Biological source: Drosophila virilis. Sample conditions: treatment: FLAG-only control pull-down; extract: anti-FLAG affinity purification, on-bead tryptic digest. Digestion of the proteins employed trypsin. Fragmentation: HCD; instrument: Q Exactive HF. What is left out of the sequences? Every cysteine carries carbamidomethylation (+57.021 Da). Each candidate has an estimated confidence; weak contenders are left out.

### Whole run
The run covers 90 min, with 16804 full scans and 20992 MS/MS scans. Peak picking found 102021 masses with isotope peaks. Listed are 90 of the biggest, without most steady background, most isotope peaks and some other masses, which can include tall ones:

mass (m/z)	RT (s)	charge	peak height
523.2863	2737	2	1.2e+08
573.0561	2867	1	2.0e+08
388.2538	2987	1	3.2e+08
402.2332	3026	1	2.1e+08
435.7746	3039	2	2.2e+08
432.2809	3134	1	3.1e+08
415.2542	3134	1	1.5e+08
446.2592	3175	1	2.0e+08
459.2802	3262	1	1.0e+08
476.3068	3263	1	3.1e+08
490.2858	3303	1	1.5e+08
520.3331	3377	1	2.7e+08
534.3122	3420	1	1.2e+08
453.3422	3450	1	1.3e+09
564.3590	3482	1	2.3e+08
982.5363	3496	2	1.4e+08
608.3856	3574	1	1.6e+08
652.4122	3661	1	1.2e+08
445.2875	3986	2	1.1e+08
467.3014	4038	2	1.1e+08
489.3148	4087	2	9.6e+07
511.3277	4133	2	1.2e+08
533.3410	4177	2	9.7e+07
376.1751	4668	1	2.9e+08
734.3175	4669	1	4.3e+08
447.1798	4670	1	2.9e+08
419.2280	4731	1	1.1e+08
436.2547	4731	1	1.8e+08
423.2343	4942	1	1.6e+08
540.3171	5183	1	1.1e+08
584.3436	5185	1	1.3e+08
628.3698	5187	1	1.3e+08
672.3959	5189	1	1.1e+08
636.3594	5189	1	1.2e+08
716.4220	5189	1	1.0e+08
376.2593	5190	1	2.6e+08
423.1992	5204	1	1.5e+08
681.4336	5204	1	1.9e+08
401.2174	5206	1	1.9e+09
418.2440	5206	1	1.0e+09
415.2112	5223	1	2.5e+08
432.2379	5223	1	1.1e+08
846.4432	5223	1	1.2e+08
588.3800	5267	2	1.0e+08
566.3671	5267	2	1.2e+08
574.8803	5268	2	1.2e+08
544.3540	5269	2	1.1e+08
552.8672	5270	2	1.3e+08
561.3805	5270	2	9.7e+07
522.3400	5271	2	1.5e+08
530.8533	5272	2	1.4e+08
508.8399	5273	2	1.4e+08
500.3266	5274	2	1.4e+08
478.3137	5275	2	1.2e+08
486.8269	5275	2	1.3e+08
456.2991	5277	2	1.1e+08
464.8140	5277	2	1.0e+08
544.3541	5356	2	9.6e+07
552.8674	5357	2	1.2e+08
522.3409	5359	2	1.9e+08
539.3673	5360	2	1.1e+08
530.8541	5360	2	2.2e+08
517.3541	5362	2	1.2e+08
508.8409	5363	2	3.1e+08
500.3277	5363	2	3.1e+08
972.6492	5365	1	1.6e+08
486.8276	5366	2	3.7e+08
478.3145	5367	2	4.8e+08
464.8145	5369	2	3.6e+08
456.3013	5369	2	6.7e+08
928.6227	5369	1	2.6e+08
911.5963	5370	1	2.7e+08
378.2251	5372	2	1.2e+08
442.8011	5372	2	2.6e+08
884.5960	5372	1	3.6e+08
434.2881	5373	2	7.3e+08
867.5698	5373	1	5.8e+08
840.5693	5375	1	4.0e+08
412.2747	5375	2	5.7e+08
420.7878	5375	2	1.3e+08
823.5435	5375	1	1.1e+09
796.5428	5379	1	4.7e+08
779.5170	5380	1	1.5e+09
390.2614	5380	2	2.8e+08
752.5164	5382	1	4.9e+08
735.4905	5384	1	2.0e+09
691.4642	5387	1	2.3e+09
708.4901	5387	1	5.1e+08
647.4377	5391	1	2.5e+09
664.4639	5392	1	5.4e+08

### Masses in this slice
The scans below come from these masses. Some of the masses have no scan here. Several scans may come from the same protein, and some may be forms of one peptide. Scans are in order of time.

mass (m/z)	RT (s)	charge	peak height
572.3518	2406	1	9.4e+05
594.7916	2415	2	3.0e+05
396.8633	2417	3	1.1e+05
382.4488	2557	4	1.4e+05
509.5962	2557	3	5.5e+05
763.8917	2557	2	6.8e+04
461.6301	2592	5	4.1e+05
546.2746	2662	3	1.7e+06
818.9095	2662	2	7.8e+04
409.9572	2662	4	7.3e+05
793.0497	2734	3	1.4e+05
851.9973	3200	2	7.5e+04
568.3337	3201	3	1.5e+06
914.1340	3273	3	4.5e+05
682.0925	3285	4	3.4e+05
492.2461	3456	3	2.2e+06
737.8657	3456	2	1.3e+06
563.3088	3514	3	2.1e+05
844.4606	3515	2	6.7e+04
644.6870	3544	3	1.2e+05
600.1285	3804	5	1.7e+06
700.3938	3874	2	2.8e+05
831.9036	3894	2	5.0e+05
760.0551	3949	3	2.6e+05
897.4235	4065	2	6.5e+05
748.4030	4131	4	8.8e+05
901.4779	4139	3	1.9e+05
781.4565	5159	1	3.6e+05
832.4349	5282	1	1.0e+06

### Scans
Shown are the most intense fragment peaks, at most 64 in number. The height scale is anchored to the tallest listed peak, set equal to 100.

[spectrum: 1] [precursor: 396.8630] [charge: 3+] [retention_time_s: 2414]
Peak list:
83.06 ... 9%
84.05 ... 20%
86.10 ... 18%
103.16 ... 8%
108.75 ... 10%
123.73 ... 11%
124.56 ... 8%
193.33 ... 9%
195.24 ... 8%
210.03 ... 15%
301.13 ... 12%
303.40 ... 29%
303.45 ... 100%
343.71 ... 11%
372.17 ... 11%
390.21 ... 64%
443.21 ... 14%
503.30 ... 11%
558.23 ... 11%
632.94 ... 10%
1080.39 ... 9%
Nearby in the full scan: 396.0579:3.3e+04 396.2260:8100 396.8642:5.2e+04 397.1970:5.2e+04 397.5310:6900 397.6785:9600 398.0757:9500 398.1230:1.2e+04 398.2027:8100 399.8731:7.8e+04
Sequence: HYAADQINTR
Probability: 99%
Alternatives: none
Source protein: Uncharacterized protein, isoform A (Dvir\GJ16071, B4MGM3)
Ion assignments:
84.05  imm(Q-NH3)
86.10  imm(L/I)
301.13  b(2)
372.17  b(3)
390.21  y(3)
443.21  b(4)
503.30  y(4)
558.23  b(5)

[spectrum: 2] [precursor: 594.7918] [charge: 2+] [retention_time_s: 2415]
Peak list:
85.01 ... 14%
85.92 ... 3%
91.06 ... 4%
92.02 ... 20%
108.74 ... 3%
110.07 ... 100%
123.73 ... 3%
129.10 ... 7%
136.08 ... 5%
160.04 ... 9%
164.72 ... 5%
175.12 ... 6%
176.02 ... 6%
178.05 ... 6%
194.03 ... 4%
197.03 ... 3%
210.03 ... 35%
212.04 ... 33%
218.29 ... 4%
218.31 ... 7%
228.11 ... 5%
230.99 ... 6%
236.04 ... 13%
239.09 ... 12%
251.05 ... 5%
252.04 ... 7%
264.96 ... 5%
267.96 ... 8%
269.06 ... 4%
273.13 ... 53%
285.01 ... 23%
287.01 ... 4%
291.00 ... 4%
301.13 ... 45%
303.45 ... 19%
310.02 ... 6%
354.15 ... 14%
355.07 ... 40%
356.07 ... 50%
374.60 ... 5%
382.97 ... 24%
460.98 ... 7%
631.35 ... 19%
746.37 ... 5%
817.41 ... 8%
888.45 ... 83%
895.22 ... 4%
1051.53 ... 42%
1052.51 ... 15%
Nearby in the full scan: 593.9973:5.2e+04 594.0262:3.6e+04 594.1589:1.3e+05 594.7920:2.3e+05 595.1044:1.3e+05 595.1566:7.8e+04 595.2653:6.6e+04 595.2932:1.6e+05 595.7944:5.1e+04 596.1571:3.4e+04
Sequence: HYAADQINTR
Probability: 99%
Alternatives: none
Source protein: Uncharacterized protein, isoform A (Dvir\GJ16071, B4MGM3)
Ion assignments:
110.07  imm(H)
136.08  imm(Y)
175.12  y(1)
273.13  a(2)
301.13  b(2)
354.15  b(3)-H2O
631.35  y(5)
746.37  y(6)
817.41  y(7)
888.45  y(8)
1051.53  y(9)

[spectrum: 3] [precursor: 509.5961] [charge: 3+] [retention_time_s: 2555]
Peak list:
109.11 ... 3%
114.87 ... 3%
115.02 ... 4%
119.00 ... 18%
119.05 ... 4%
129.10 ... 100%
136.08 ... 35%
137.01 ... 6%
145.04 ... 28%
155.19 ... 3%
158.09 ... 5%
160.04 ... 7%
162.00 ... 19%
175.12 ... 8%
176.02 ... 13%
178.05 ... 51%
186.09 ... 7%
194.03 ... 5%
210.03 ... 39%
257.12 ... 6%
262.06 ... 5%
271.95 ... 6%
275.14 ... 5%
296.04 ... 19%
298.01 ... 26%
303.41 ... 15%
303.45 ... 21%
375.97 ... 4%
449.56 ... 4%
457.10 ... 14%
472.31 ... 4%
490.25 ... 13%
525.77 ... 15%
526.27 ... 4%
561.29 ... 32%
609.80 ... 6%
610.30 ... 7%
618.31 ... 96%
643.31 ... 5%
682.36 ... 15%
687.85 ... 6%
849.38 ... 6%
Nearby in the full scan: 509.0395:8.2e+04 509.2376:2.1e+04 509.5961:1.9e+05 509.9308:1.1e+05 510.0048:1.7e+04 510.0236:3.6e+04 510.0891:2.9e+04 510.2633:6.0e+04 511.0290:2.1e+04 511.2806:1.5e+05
Sequence: YKNAALSSTEMRR
Probability: 98%
Alternatives: none
Source protein: Importin subunit alpha (Dvir\GJ11324, B4LBN0)
Ion assignments:
136.08  imm(Y)
158.09  y(1)-NH3
175.12  y(1)
257.12  NAA internal
275.14  b(2)-NH3
490.25  y(8)++
525.77  y(9)++
561.29  y(10)++
609.80  y(11)-NH3++
618.31  y(11)++
682.36  y(12)++
849.38  y(7)-NH3

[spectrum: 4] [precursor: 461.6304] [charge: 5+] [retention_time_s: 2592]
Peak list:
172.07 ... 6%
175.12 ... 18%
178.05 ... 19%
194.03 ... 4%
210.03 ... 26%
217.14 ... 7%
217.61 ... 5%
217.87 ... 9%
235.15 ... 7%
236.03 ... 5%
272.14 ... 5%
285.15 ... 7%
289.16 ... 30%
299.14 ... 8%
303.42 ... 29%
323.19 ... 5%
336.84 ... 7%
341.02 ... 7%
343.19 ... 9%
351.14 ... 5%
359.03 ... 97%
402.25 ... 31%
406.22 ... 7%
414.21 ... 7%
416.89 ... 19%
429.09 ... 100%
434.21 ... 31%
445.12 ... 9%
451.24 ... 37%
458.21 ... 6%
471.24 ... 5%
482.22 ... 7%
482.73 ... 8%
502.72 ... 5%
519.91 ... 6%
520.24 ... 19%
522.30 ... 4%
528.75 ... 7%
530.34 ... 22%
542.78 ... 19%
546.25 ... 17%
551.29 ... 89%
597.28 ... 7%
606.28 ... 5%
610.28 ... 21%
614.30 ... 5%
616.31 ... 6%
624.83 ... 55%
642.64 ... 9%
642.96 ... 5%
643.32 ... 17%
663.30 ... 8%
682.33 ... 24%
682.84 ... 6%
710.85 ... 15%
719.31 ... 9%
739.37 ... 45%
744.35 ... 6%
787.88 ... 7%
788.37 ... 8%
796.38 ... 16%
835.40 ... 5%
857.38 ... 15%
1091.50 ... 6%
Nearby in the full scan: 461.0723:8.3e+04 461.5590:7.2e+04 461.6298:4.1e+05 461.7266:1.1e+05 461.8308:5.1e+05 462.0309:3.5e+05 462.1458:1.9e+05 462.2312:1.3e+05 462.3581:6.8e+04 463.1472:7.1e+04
Sequence: VPDEGVFSFKTCAAASAYLNR isolated at M+1
Probability: 55%
Alternatives: none
Source protein: Uncharacterized protein, isoform A (Dvir\GJ21580, B4LK40), if the peptide is right
Ion assignments:
175.12  y(1)
272.14  y(2)-NH3
289.16  y(2)
402.25  y(3)
597.28  b(6)
744.35  b(7)

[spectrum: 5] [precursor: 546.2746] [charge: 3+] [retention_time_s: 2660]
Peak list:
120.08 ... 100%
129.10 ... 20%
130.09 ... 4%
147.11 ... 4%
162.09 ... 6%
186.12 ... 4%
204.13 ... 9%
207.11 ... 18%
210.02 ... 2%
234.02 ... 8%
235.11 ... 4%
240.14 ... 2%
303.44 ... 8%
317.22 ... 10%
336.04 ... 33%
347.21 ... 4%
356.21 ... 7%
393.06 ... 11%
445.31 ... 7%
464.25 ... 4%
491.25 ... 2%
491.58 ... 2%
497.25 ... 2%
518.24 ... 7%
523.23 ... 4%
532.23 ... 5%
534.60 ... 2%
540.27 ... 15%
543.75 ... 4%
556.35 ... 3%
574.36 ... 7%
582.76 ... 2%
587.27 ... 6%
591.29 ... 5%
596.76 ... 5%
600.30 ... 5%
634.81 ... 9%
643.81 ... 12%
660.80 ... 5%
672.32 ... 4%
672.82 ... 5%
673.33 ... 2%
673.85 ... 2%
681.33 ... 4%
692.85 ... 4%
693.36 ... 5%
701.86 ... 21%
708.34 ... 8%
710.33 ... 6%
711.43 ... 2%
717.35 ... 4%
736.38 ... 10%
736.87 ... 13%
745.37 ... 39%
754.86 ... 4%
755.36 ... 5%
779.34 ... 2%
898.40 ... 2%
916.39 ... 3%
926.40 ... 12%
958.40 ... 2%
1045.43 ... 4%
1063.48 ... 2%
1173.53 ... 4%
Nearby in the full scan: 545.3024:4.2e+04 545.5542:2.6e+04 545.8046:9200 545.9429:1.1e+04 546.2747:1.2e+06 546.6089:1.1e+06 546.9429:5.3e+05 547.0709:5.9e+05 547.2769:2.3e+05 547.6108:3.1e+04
Sequence: FSGFRDSEHEKLGK
Probability: 99%
Alternatives: none
Source protein: FACT complex subunit SSRP1 (Dvir\GJ21774, B4LM83)
Ion assignments:
120.08  imm(F)
129.10  y(1)-H2O
130.09  y(1)-NH3
147.11  y(1)
186.12  y(2)-H2O
204.13  y(2)
207.11  a(2)
235.11  b(2)
317.22  y(3)
347.21  y(6)-H2O++
356.21  y(6)++
445.31  y(4)
464.25  y(8)++
523.23  b(9)-H2O++
532.23  b(9)++
540.27  precursor-H2O+++
556.35  y(5)-H2O
574.36  y(5)
596.76  b(10)++
660.80  b(11)++
692.85  y(12)-H2O++
693.36  y(12)-H2O++ iso1
701.86  y(12)++
708.34  b(12)-H2O++
710.33  b(6)
717.35  b(12)++
736.38  y(13)-H2O++
745.37  y(13)++
779.34  b(7)-H2O
898.40  a(8)
926.40  b(8)

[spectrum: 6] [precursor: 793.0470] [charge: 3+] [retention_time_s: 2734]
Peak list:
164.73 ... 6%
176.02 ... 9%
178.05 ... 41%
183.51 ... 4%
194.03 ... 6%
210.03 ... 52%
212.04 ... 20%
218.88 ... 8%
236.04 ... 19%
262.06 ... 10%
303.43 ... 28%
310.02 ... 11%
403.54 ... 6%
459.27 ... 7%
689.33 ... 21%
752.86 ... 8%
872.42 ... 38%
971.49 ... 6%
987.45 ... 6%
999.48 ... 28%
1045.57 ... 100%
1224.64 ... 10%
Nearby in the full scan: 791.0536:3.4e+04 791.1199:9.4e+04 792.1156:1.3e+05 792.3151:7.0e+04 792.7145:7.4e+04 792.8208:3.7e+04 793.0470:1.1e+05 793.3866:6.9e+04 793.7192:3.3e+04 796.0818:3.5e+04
Sequence: RVLGGGDGSAEPGVHDPNSDGVQR isolated at M+1
Probability: 60%
Alternatives: none
Source protein: CSD domain-containing protein (Dvir\GJ14010, B4LC21), if the peptide is right
Ion assignments:
459.27  y(4)
689.33  y(13)++
752.86  b(16)++
872.42  y(8)
971.49  a(11)
987.45  y(9)
999.48  b(11)

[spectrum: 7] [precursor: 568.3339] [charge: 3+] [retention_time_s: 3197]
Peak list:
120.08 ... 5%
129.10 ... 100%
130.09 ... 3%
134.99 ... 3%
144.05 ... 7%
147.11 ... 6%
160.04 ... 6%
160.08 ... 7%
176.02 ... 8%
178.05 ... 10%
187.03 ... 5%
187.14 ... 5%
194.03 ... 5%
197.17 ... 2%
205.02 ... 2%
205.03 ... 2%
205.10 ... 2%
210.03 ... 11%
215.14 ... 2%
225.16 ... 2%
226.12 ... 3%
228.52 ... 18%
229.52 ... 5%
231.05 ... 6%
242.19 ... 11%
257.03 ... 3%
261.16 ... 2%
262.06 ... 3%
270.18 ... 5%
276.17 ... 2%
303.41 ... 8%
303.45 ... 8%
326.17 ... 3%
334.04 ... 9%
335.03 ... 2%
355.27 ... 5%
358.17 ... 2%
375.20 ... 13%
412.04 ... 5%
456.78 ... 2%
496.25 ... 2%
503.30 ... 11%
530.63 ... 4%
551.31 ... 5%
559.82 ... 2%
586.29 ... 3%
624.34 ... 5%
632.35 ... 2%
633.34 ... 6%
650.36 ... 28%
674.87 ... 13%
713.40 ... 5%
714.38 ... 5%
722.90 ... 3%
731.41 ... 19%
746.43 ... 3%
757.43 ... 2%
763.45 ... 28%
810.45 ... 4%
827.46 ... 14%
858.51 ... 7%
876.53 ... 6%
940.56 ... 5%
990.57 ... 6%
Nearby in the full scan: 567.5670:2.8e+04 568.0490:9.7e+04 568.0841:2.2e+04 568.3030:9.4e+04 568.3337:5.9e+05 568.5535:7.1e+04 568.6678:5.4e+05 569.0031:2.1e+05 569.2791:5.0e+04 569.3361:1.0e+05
Sequence: LKLTEQNIIFKNNK
Probability: 99%
Alternatives: none
Source protein: FACT complex subunit SSRP1 (Dvir\GJ21774, B4LM83)
Ion assignments:
120.08  imm(F)
129.10  y(1)-H2O
130.09  y(1)-NH3
147.11  y(1)
187.14  LT-CO internal
215.14  LT internal
225.16  b(2)-NH3
242.19  b(2)
261.16  y(2)
276.17  FK internal
355.27  b(3)
358.17  y(3)-NH3
375.20  y(3)
503.30  y(4)
551.31  y(9)-NH3++
559.82  y(9)++
624.34  y(10)++
633.34  y(5)-NH3
650.36  y(5)
674.87  y(11)++
713.40  b(12)-NH3++
722.90  y(12)-NH3++
731.41  y(12)++
746.43  y(6)-NH3
763.45  y(6)
810.45  b(7)-NH3
827.46  b(7)
876.53  y(7)
990.57  y(8)

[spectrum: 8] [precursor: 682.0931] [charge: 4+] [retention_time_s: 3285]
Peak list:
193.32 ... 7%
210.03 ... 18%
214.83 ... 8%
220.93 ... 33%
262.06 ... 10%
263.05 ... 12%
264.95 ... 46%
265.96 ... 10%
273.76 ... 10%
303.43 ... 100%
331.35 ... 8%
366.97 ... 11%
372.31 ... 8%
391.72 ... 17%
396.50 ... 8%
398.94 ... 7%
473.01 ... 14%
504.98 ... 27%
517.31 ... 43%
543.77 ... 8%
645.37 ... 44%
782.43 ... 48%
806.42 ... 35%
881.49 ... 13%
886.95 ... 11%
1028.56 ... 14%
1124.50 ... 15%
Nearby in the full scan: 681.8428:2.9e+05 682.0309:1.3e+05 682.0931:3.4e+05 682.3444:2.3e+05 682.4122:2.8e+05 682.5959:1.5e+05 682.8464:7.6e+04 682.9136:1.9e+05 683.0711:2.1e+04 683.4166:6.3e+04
Sequence: SGYGFINRNDTKEDVFVHQSAIAR isolated at M+1
Probability: 90%
Alternatives: none
Source protein: CSD domain-containing protein (Dvir\GJ14010, B4LC21)
Ion assignments:
391.72  y(7)++
517.31  y(5)
645.37  y(6)
782.43  y(7)
806.42  y(21)+++
881.49  y(8)
1028.56  y(9)
1124.50  b(10)

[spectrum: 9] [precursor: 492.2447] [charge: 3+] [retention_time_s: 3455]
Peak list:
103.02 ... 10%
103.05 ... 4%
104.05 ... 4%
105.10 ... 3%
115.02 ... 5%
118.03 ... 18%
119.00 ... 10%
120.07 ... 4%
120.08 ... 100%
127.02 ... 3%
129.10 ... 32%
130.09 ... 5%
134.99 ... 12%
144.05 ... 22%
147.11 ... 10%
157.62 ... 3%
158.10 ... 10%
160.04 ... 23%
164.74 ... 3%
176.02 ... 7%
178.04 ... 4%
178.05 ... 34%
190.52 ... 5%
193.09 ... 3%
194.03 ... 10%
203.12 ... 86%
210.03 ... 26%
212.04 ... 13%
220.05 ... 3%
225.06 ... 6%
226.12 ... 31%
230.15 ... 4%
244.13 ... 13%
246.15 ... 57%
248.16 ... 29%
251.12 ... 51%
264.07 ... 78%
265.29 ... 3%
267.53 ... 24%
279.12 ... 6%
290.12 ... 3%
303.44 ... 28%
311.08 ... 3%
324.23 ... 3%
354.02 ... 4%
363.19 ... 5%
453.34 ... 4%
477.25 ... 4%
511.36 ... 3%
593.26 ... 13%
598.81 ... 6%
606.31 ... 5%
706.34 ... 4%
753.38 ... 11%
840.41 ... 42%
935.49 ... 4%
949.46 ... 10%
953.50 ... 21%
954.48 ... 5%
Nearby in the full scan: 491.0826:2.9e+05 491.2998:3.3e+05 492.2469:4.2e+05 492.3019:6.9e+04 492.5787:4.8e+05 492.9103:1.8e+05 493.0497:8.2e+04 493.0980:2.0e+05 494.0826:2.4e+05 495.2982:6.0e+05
Sequence: FMGSVLSFDKDTK
Probability: 99%
Alternatives: none
Source protein: FACT complex subunit SSRP1 (Dvir\GJ21774, B4LM83)
Ion assignments:
104.05  imm(M)
120.08  imm(F)
129.10  y(1)-H2O
130.09  y(1)-NH3
147.11  y(1)
226.12  GSV-H2O internal
230.15  y(2)-H2O
244.13  GSV internal
246.15  y(4)++
248.16  y(2)
251.12  a(2)
279.12  b(2)
363.19  y(3)
477.25  y(8)++
598.81  y(11)++
606.31  y(5)
753.38  y(6)
840.41  y(7)
935.49  y(8)-H2O
953.50  y(8)

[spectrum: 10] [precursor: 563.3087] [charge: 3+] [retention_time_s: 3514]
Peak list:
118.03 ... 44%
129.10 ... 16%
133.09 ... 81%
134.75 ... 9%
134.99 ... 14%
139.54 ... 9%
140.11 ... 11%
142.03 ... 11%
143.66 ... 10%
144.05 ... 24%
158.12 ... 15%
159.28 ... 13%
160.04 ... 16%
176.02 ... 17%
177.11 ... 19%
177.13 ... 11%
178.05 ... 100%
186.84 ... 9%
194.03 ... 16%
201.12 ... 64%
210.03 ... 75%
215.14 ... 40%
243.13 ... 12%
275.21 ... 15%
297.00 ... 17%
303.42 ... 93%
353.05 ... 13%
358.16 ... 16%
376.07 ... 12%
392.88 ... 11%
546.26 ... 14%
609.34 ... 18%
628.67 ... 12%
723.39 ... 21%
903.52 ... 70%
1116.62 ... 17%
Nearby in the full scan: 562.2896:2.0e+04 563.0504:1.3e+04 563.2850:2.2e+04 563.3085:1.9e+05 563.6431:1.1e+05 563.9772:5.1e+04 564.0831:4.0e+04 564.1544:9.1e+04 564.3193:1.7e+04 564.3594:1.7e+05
Sequence: IEDITNVGSELIEKK
Probability: 90%
Alternatives: none
Source protein: Uncharacterized protein, isoform A (Dvir\GJ16071, B4MGM3)
Ion assignments:
129.10  y(1)-H2O
215.14  a(2)
243.13  b(2)
275.21  y(2)
358.16  b(3)
609.34  y(11)++
723.39  y(13)++
903.52  y(8)
1116.62  y(10)

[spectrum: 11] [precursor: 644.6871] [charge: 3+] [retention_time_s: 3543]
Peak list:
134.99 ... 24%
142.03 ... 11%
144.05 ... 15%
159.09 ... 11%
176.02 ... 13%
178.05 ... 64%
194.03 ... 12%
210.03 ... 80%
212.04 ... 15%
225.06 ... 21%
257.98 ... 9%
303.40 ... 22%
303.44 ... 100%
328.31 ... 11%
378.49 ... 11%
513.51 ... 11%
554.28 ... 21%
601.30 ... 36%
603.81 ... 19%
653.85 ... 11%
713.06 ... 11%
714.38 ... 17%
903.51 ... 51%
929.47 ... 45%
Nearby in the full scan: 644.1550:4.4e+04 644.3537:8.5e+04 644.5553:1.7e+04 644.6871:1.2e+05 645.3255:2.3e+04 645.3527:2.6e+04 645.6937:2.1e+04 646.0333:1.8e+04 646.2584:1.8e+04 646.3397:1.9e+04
Sequence: SRIEDITNVGSELIEKK isolated at M+1
Probability: 90%
Alternatives: none
Source protein: Uncharacterized protein, isoform A (Dvir\GJ16071, B4MGM3)
Ion assignments:
601.30  b(5)
714.38  b(6)
903.51  y(8)
929.47  b(8)

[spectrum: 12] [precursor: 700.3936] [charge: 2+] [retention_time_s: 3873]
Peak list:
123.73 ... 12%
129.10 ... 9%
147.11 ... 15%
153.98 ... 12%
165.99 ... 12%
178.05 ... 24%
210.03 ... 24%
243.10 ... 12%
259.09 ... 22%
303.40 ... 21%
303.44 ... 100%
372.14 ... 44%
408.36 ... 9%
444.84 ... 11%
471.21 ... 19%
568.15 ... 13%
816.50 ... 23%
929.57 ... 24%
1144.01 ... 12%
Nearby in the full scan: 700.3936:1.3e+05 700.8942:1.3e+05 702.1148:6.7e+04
Sequence: [Acetyl]-AEEVIGSVKNAIK
Probability: 90%
Alternatives: none
Source protein: Uncharacterized protein (Dvir\GJ19708, B4LTM7)
Ion assignments:
129.10  y(1)-H2O
147.11  y(1)
243.10  b(2)
372.14  b(3)
471.21  b(4)
816.50  y(8)
929.57  y(9)

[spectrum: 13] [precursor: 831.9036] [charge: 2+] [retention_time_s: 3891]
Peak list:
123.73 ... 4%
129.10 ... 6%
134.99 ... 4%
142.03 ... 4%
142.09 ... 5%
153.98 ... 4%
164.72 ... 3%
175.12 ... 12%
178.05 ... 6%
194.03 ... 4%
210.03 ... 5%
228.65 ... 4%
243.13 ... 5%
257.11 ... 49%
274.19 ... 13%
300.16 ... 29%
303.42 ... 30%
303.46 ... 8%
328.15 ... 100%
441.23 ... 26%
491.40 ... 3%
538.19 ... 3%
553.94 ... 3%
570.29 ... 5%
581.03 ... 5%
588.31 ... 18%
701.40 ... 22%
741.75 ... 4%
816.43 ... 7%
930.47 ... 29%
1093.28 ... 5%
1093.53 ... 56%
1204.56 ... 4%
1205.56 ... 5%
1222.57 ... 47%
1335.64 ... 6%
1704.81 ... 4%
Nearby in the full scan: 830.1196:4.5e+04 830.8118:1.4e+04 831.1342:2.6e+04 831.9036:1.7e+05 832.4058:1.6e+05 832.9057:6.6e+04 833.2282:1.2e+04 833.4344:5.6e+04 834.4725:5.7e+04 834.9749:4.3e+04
Sequence: [Acetyl]-VDALEYNDINAEVR
Probability: 99%
Alternatives: none
Source protein: FACT complex subunit SSRP1 (Dvir\GJ21774, B4LM83)
Ion assignments:
142.09  b(1)
175.12  y(1)
243.13  LE internal
257.11  b(2)
274.19  y(2)
300.16  a(3)
328.15  b(3)
441.23  b(4)
570.29  b(5)
588.31  y(5)
701.40  y(6)
816.43  y(7)
930.47  y(8)
1093.53  y(9)
1204.56  y(10)-H2O
1205.56  y(10)-NH3
1222.57  y(10)
1335.64  y(11)

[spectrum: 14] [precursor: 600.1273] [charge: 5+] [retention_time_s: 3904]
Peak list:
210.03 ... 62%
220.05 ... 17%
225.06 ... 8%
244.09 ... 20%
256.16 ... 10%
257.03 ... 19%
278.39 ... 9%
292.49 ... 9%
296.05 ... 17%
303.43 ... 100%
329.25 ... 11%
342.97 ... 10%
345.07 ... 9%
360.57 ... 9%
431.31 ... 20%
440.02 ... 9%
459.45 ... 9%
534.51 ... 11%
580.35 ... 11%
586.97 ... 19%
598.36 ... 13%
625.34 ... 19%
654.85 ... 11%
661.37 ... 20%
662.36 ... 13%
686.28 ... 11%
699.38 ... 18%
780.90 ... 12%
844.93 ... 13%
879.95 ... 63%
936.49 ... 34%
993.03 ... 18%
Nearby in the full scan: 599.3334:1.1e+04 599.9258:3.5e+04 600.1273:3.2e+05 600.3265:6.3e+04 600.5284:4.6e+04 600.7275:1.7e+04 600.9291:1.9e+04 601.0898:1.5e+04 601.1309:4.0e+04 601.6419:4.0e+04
Sequence: IAALQTVADQLIAQNHYASNLVDDKRK isolated at M+1
Probability: 90%
Alternatives: none
Source protein: Uncharacterized protein, isoform A (Dvir\GJ16071, B4MGM3)
Ion assignments:
256.16  b(3)
431.31  y(3)
580.35  b(6)-H2O
586.97  y(15)+++
598.36  b(6)
654.85  y(11)++
661.37  y(5)
662.36  y(17)+++
879.95  y(15)++
936.49  y(16)++
993.03  y(17)++

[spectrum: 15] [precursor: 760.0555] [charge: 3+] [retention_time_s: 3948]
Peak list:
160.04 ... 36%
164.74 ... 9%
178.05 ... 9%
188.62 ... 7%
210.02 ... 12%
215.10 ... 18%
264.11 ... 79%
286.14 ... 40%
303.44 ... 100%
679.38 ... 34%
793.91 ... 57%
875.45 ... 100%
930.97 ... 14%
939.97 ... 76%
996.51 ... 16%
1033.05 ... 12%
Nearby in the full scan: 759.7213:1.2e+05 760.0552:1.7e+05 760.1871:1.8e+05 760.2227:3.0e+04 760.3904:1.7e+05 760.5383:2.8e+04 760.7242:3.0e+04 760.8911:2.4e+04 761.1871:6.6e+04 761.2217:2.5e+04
Sequence: VDALEYNDINAEVRGVLSSGR isolated at M+1
Probability: 90%
Alternatives: none
Source protein: FACT complex subunit SSRP1 (Dvir\GJ21774, B4LM83)
Ion assignments:
215.10  b(2)
286.14  b(3)
679.38  y(13)++
793.91  y(15)++
875.45  y(16)++
930.97  y(17)-H2O++
939.97  y(17)++
996.51  y(18)++

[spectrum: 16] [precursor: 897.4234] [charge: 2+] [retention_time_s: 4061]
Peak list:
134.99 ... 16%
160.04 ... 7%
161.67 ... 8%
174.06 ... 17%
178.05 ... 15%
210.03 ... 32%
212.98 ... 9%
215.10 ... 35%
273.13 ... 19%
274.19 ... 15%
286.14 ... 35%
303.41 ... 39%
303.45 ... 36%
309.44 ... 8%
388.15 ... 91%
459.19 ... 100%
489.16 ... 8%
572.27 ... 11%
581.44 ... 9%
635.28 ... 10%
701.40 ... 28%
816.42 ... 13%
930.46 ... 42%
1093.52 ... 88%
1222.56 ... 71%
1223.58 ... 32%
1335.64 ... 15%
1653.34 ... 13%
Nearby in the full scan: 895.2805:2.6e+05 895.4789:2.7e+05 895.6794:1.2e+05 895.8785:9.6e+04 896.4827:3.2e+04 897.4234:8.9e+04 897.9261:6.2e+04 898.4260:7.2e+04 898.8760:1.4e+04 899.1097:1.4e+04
Compared with scan 13, the neutral mass is about 131.04 Da heavier. Recurring here: scan 13's y(2), y(6), y(7), y(8), y(9), y(10) and y(11). Moved by the same mass: scan 13's b(1) to 273.13 (b(2) here), b(2) to 388.15 (b(3) here), b(3) to 459.19 (b(4) here), b(4) to 572.27 (b(5) here).
Sequence: [Acetyl]-MVDALEYNDINAEVR
Probability: 99%
Alternatives: none
Source protein: FACT complex subunit SSRP1 (Dvir\GJ21774, B4LM83)
Ion assignments:
174.06  b(1)
215.10  VD internal
273.13  b(2)
274.19  y(2)
286.14  VDA internal
388.15  b(3)
459.19  b(4)
572.27  b(5)
701.40  y(6)
816.42  y(7)
930.46  y(8)
1093.52  y(9)
1222.56  y(10)
1335.64  y(11)

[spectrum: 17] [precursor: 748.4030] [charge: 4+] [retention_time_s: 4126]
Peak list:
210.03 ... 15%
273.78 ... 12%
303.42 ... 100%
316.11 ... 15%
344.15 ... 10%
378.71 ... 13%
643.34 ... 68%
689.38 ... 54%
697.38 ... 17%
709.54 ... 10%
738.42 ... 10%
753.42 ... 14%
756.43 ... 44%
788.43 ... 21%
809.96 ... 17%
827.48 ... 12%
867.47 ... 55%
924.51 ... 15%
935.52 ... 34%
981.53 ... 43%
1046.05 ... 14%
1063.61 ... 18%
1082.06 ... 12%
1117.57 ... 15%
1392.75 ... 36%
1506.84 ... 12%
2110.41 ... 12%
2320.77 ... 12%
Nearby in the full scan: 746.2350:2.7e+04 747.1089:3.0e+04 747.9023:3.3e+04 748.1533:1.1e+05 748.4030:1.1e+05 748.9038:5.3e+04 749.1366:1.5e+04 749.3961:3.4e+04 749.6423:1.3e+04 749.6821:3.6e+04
Sequence: TGKVEQIAAEDIDLINSQKFVGTWGLR isolated at M+2
Probability: 99%
Alternatives: none
Source protein: FACT complex subunit SSRP1 (Dvir\GJ21774, B4LM83)
Ion assignments:
316.11  AED internal
344.15  DID internal
378.71  b(7)++
643.34  b(6)
689.38  y(6)
738.42  b(7)-H2O
753.42  y(13)++
756.43  b(7)
788.43  y(7)
809.96  y(14)++
827.48  b(8)
867.47  y(15)++
935.52  y(8)
981.53  y(17)++
1046.05  y(18)++
1063.61  y(9)
1392.75  y(12)

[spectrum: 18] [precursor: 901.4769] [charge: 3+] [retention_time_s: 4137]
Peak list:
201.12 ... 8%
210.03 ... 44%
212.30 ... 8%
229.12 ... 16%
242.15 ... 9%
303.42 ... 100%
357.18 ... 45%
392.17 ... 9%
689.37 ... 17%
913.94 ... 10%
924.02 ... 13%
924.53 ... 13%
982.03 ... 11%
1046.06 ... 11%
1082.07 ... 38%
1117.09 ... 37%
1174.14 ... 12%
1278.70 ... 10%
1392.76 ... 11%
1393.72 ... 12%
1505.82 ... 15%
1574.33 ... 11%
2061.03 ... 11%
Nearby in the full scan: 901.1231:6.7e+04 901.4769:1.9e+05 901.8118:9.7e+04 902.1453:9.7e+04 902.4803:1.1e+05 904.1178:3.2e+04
Sequence: VEQIAAEDIDLINSQKFVGTWGLR
Probability: 90%
Alternatives: none
Source protein: FACT complex subunit SSRP1 (Dvir\GJ21774, B4LM83)
Ion assignments:
201.12  a(2)
229.12  b(2)
357.18  b(3)
689.37  y(6)
924.02  y(16)++
1046.06  y(18)++
1117.09  y(20)++
1278.70  y(11)
1392.76  y(12)
1505.82  y(13)

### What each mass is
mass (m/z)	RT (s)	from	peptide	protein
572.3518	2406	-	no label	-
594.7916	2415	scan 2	HYAADQINTR	Uncharacterized protein, isoform A (B4MGM3)
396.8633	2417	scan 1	HYAADQINTR	Uncharacterized protein, isoform A (B4MGM3)
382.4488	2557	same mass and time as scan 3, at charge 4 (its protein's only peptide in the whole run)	YKNAALSSTEMRR	Importin subunit alpha (B4LBN0) (rests on one peptide)
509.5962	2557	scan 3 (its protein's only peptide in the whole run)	YKNAALSSTEMRR	Importin subunit alpha (B4LBN0) (rests on one peptide)
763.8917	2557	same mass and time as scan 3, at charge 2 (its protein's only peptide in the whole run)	YKNAALSSTEMRR	Importin subunit alpha (B4LBN0) (rests on one peptide)
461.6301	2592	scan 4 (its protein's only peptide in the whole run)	VPDEGVFSFKTCAAASAYLNR isolated at M+1 (uncertain)	Uncharacterized protein, isoform A (B4LK40), if the peptide is right (rests on one peptide)
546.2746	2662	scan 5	FSGFRDSEHEKLGK	FACT complex subunit SSRP1 (B4LM83)
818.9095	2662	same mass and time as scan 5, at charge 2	FSGFRDSEHEKLGK	FACT complex subunit SSRP1 (B4LM83)
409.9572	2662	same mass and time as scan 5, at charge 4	FSGFRDSEHEKLGK	FACT complex subunit SSRP1 (B4LM83)
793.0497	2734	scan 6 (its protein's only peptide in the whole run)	RVLGGGDGSAEPGVHDPNSDGVQR isolated at M+1 (uncertain)	CSD domain-containing protein (B4LC21), if the peptide is right (rests on one peptide)
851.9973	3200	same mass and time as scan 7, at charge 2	LKLTEQNIIFKNNK	FACT complex subunit SSRP1 (B4LM83)
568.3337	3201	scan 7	LKLTEQNIIFKNNK	FACT complex subunit SSRP1 (B4LM83)
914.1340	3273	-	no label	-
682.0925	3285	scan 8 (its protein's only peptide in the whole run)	SGYGFINRNDTKEDVFVHQSAIAR isolated at M+1	CSD domain-containing protein (B4LC21) (rests on one peptide)
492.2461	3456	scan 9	FMGSVLSFDKDTK	FACT complex subunit SSRP1 (B4LM83)
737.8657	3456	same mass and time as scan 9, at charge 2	FMGSVLSFDKDTK	FACT complex subunit SSRP1 (B4LM83)
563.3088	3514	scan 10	IEDITNVGSELIEKK	Uncharacterized protein, isoform A (B4MGM3)
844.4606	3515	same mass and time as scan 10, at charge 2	IEDITNVGSELIEKK	Uncharacterized protein, isoform A (B4MGM3)
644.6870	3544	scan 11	SRIEDITNVGSELIEKK isolated at M+1	Uncharacterized protein, isoform A (B4MGM3)
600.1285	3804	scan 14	IAALQTVADQLIAQNHYASNLVDDKRK isolated at M+1	Uncharacterized protein, isoform A (B4MGM3)
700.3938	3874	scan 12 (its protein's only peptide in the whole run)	[Acetyl]-AEEVIGSVKNAIK	Uncharacterized protein (B4LTM7) (rests on one peptide)
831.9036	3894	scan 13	[Acetyl]-VDALEYNDINAEVR	FACT complex subunit SSRP1 (B4LM83)
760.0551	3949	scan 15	VDALEYNDINAEVRGVLSSGR isolated at M+1	FACT complex subunit SSRP1 (B4LM83)
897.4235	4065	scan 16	[Acetyl]-MVDALEYNDINAEVR	FACT complex subunit SSRP1 (B4LM83)
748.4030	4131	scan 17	TGKVEQIAAEDIDLINSQKFVGTWGLR isolated at M+2	FACT complex subunit SSRP1 (B4LM83)
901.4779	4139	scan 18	VEQIAAEDIDLINSQKFVGTWGLR	FACT complex subunit SSRP1 (B4LM83)
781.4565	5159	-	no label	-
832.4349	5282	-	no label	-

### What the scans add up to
- Scans 1, 2, 10, 11 and 14: 4 peptides of Uncharacterized protein, isoform A (Dvir\GJ16071, B4MGM3). These scans cover residues 629-655 and 1475-1501 of its 2441 residues.
- Scans 5, 7, 9, 13, 15, 16, 17 and 18: 8 peptides of FACT complex subunit SSRP1 (Dvir\GJ21774, B4LM83). These scans cover residues 1-63, 74-87 and 114-126 of its 729 residues.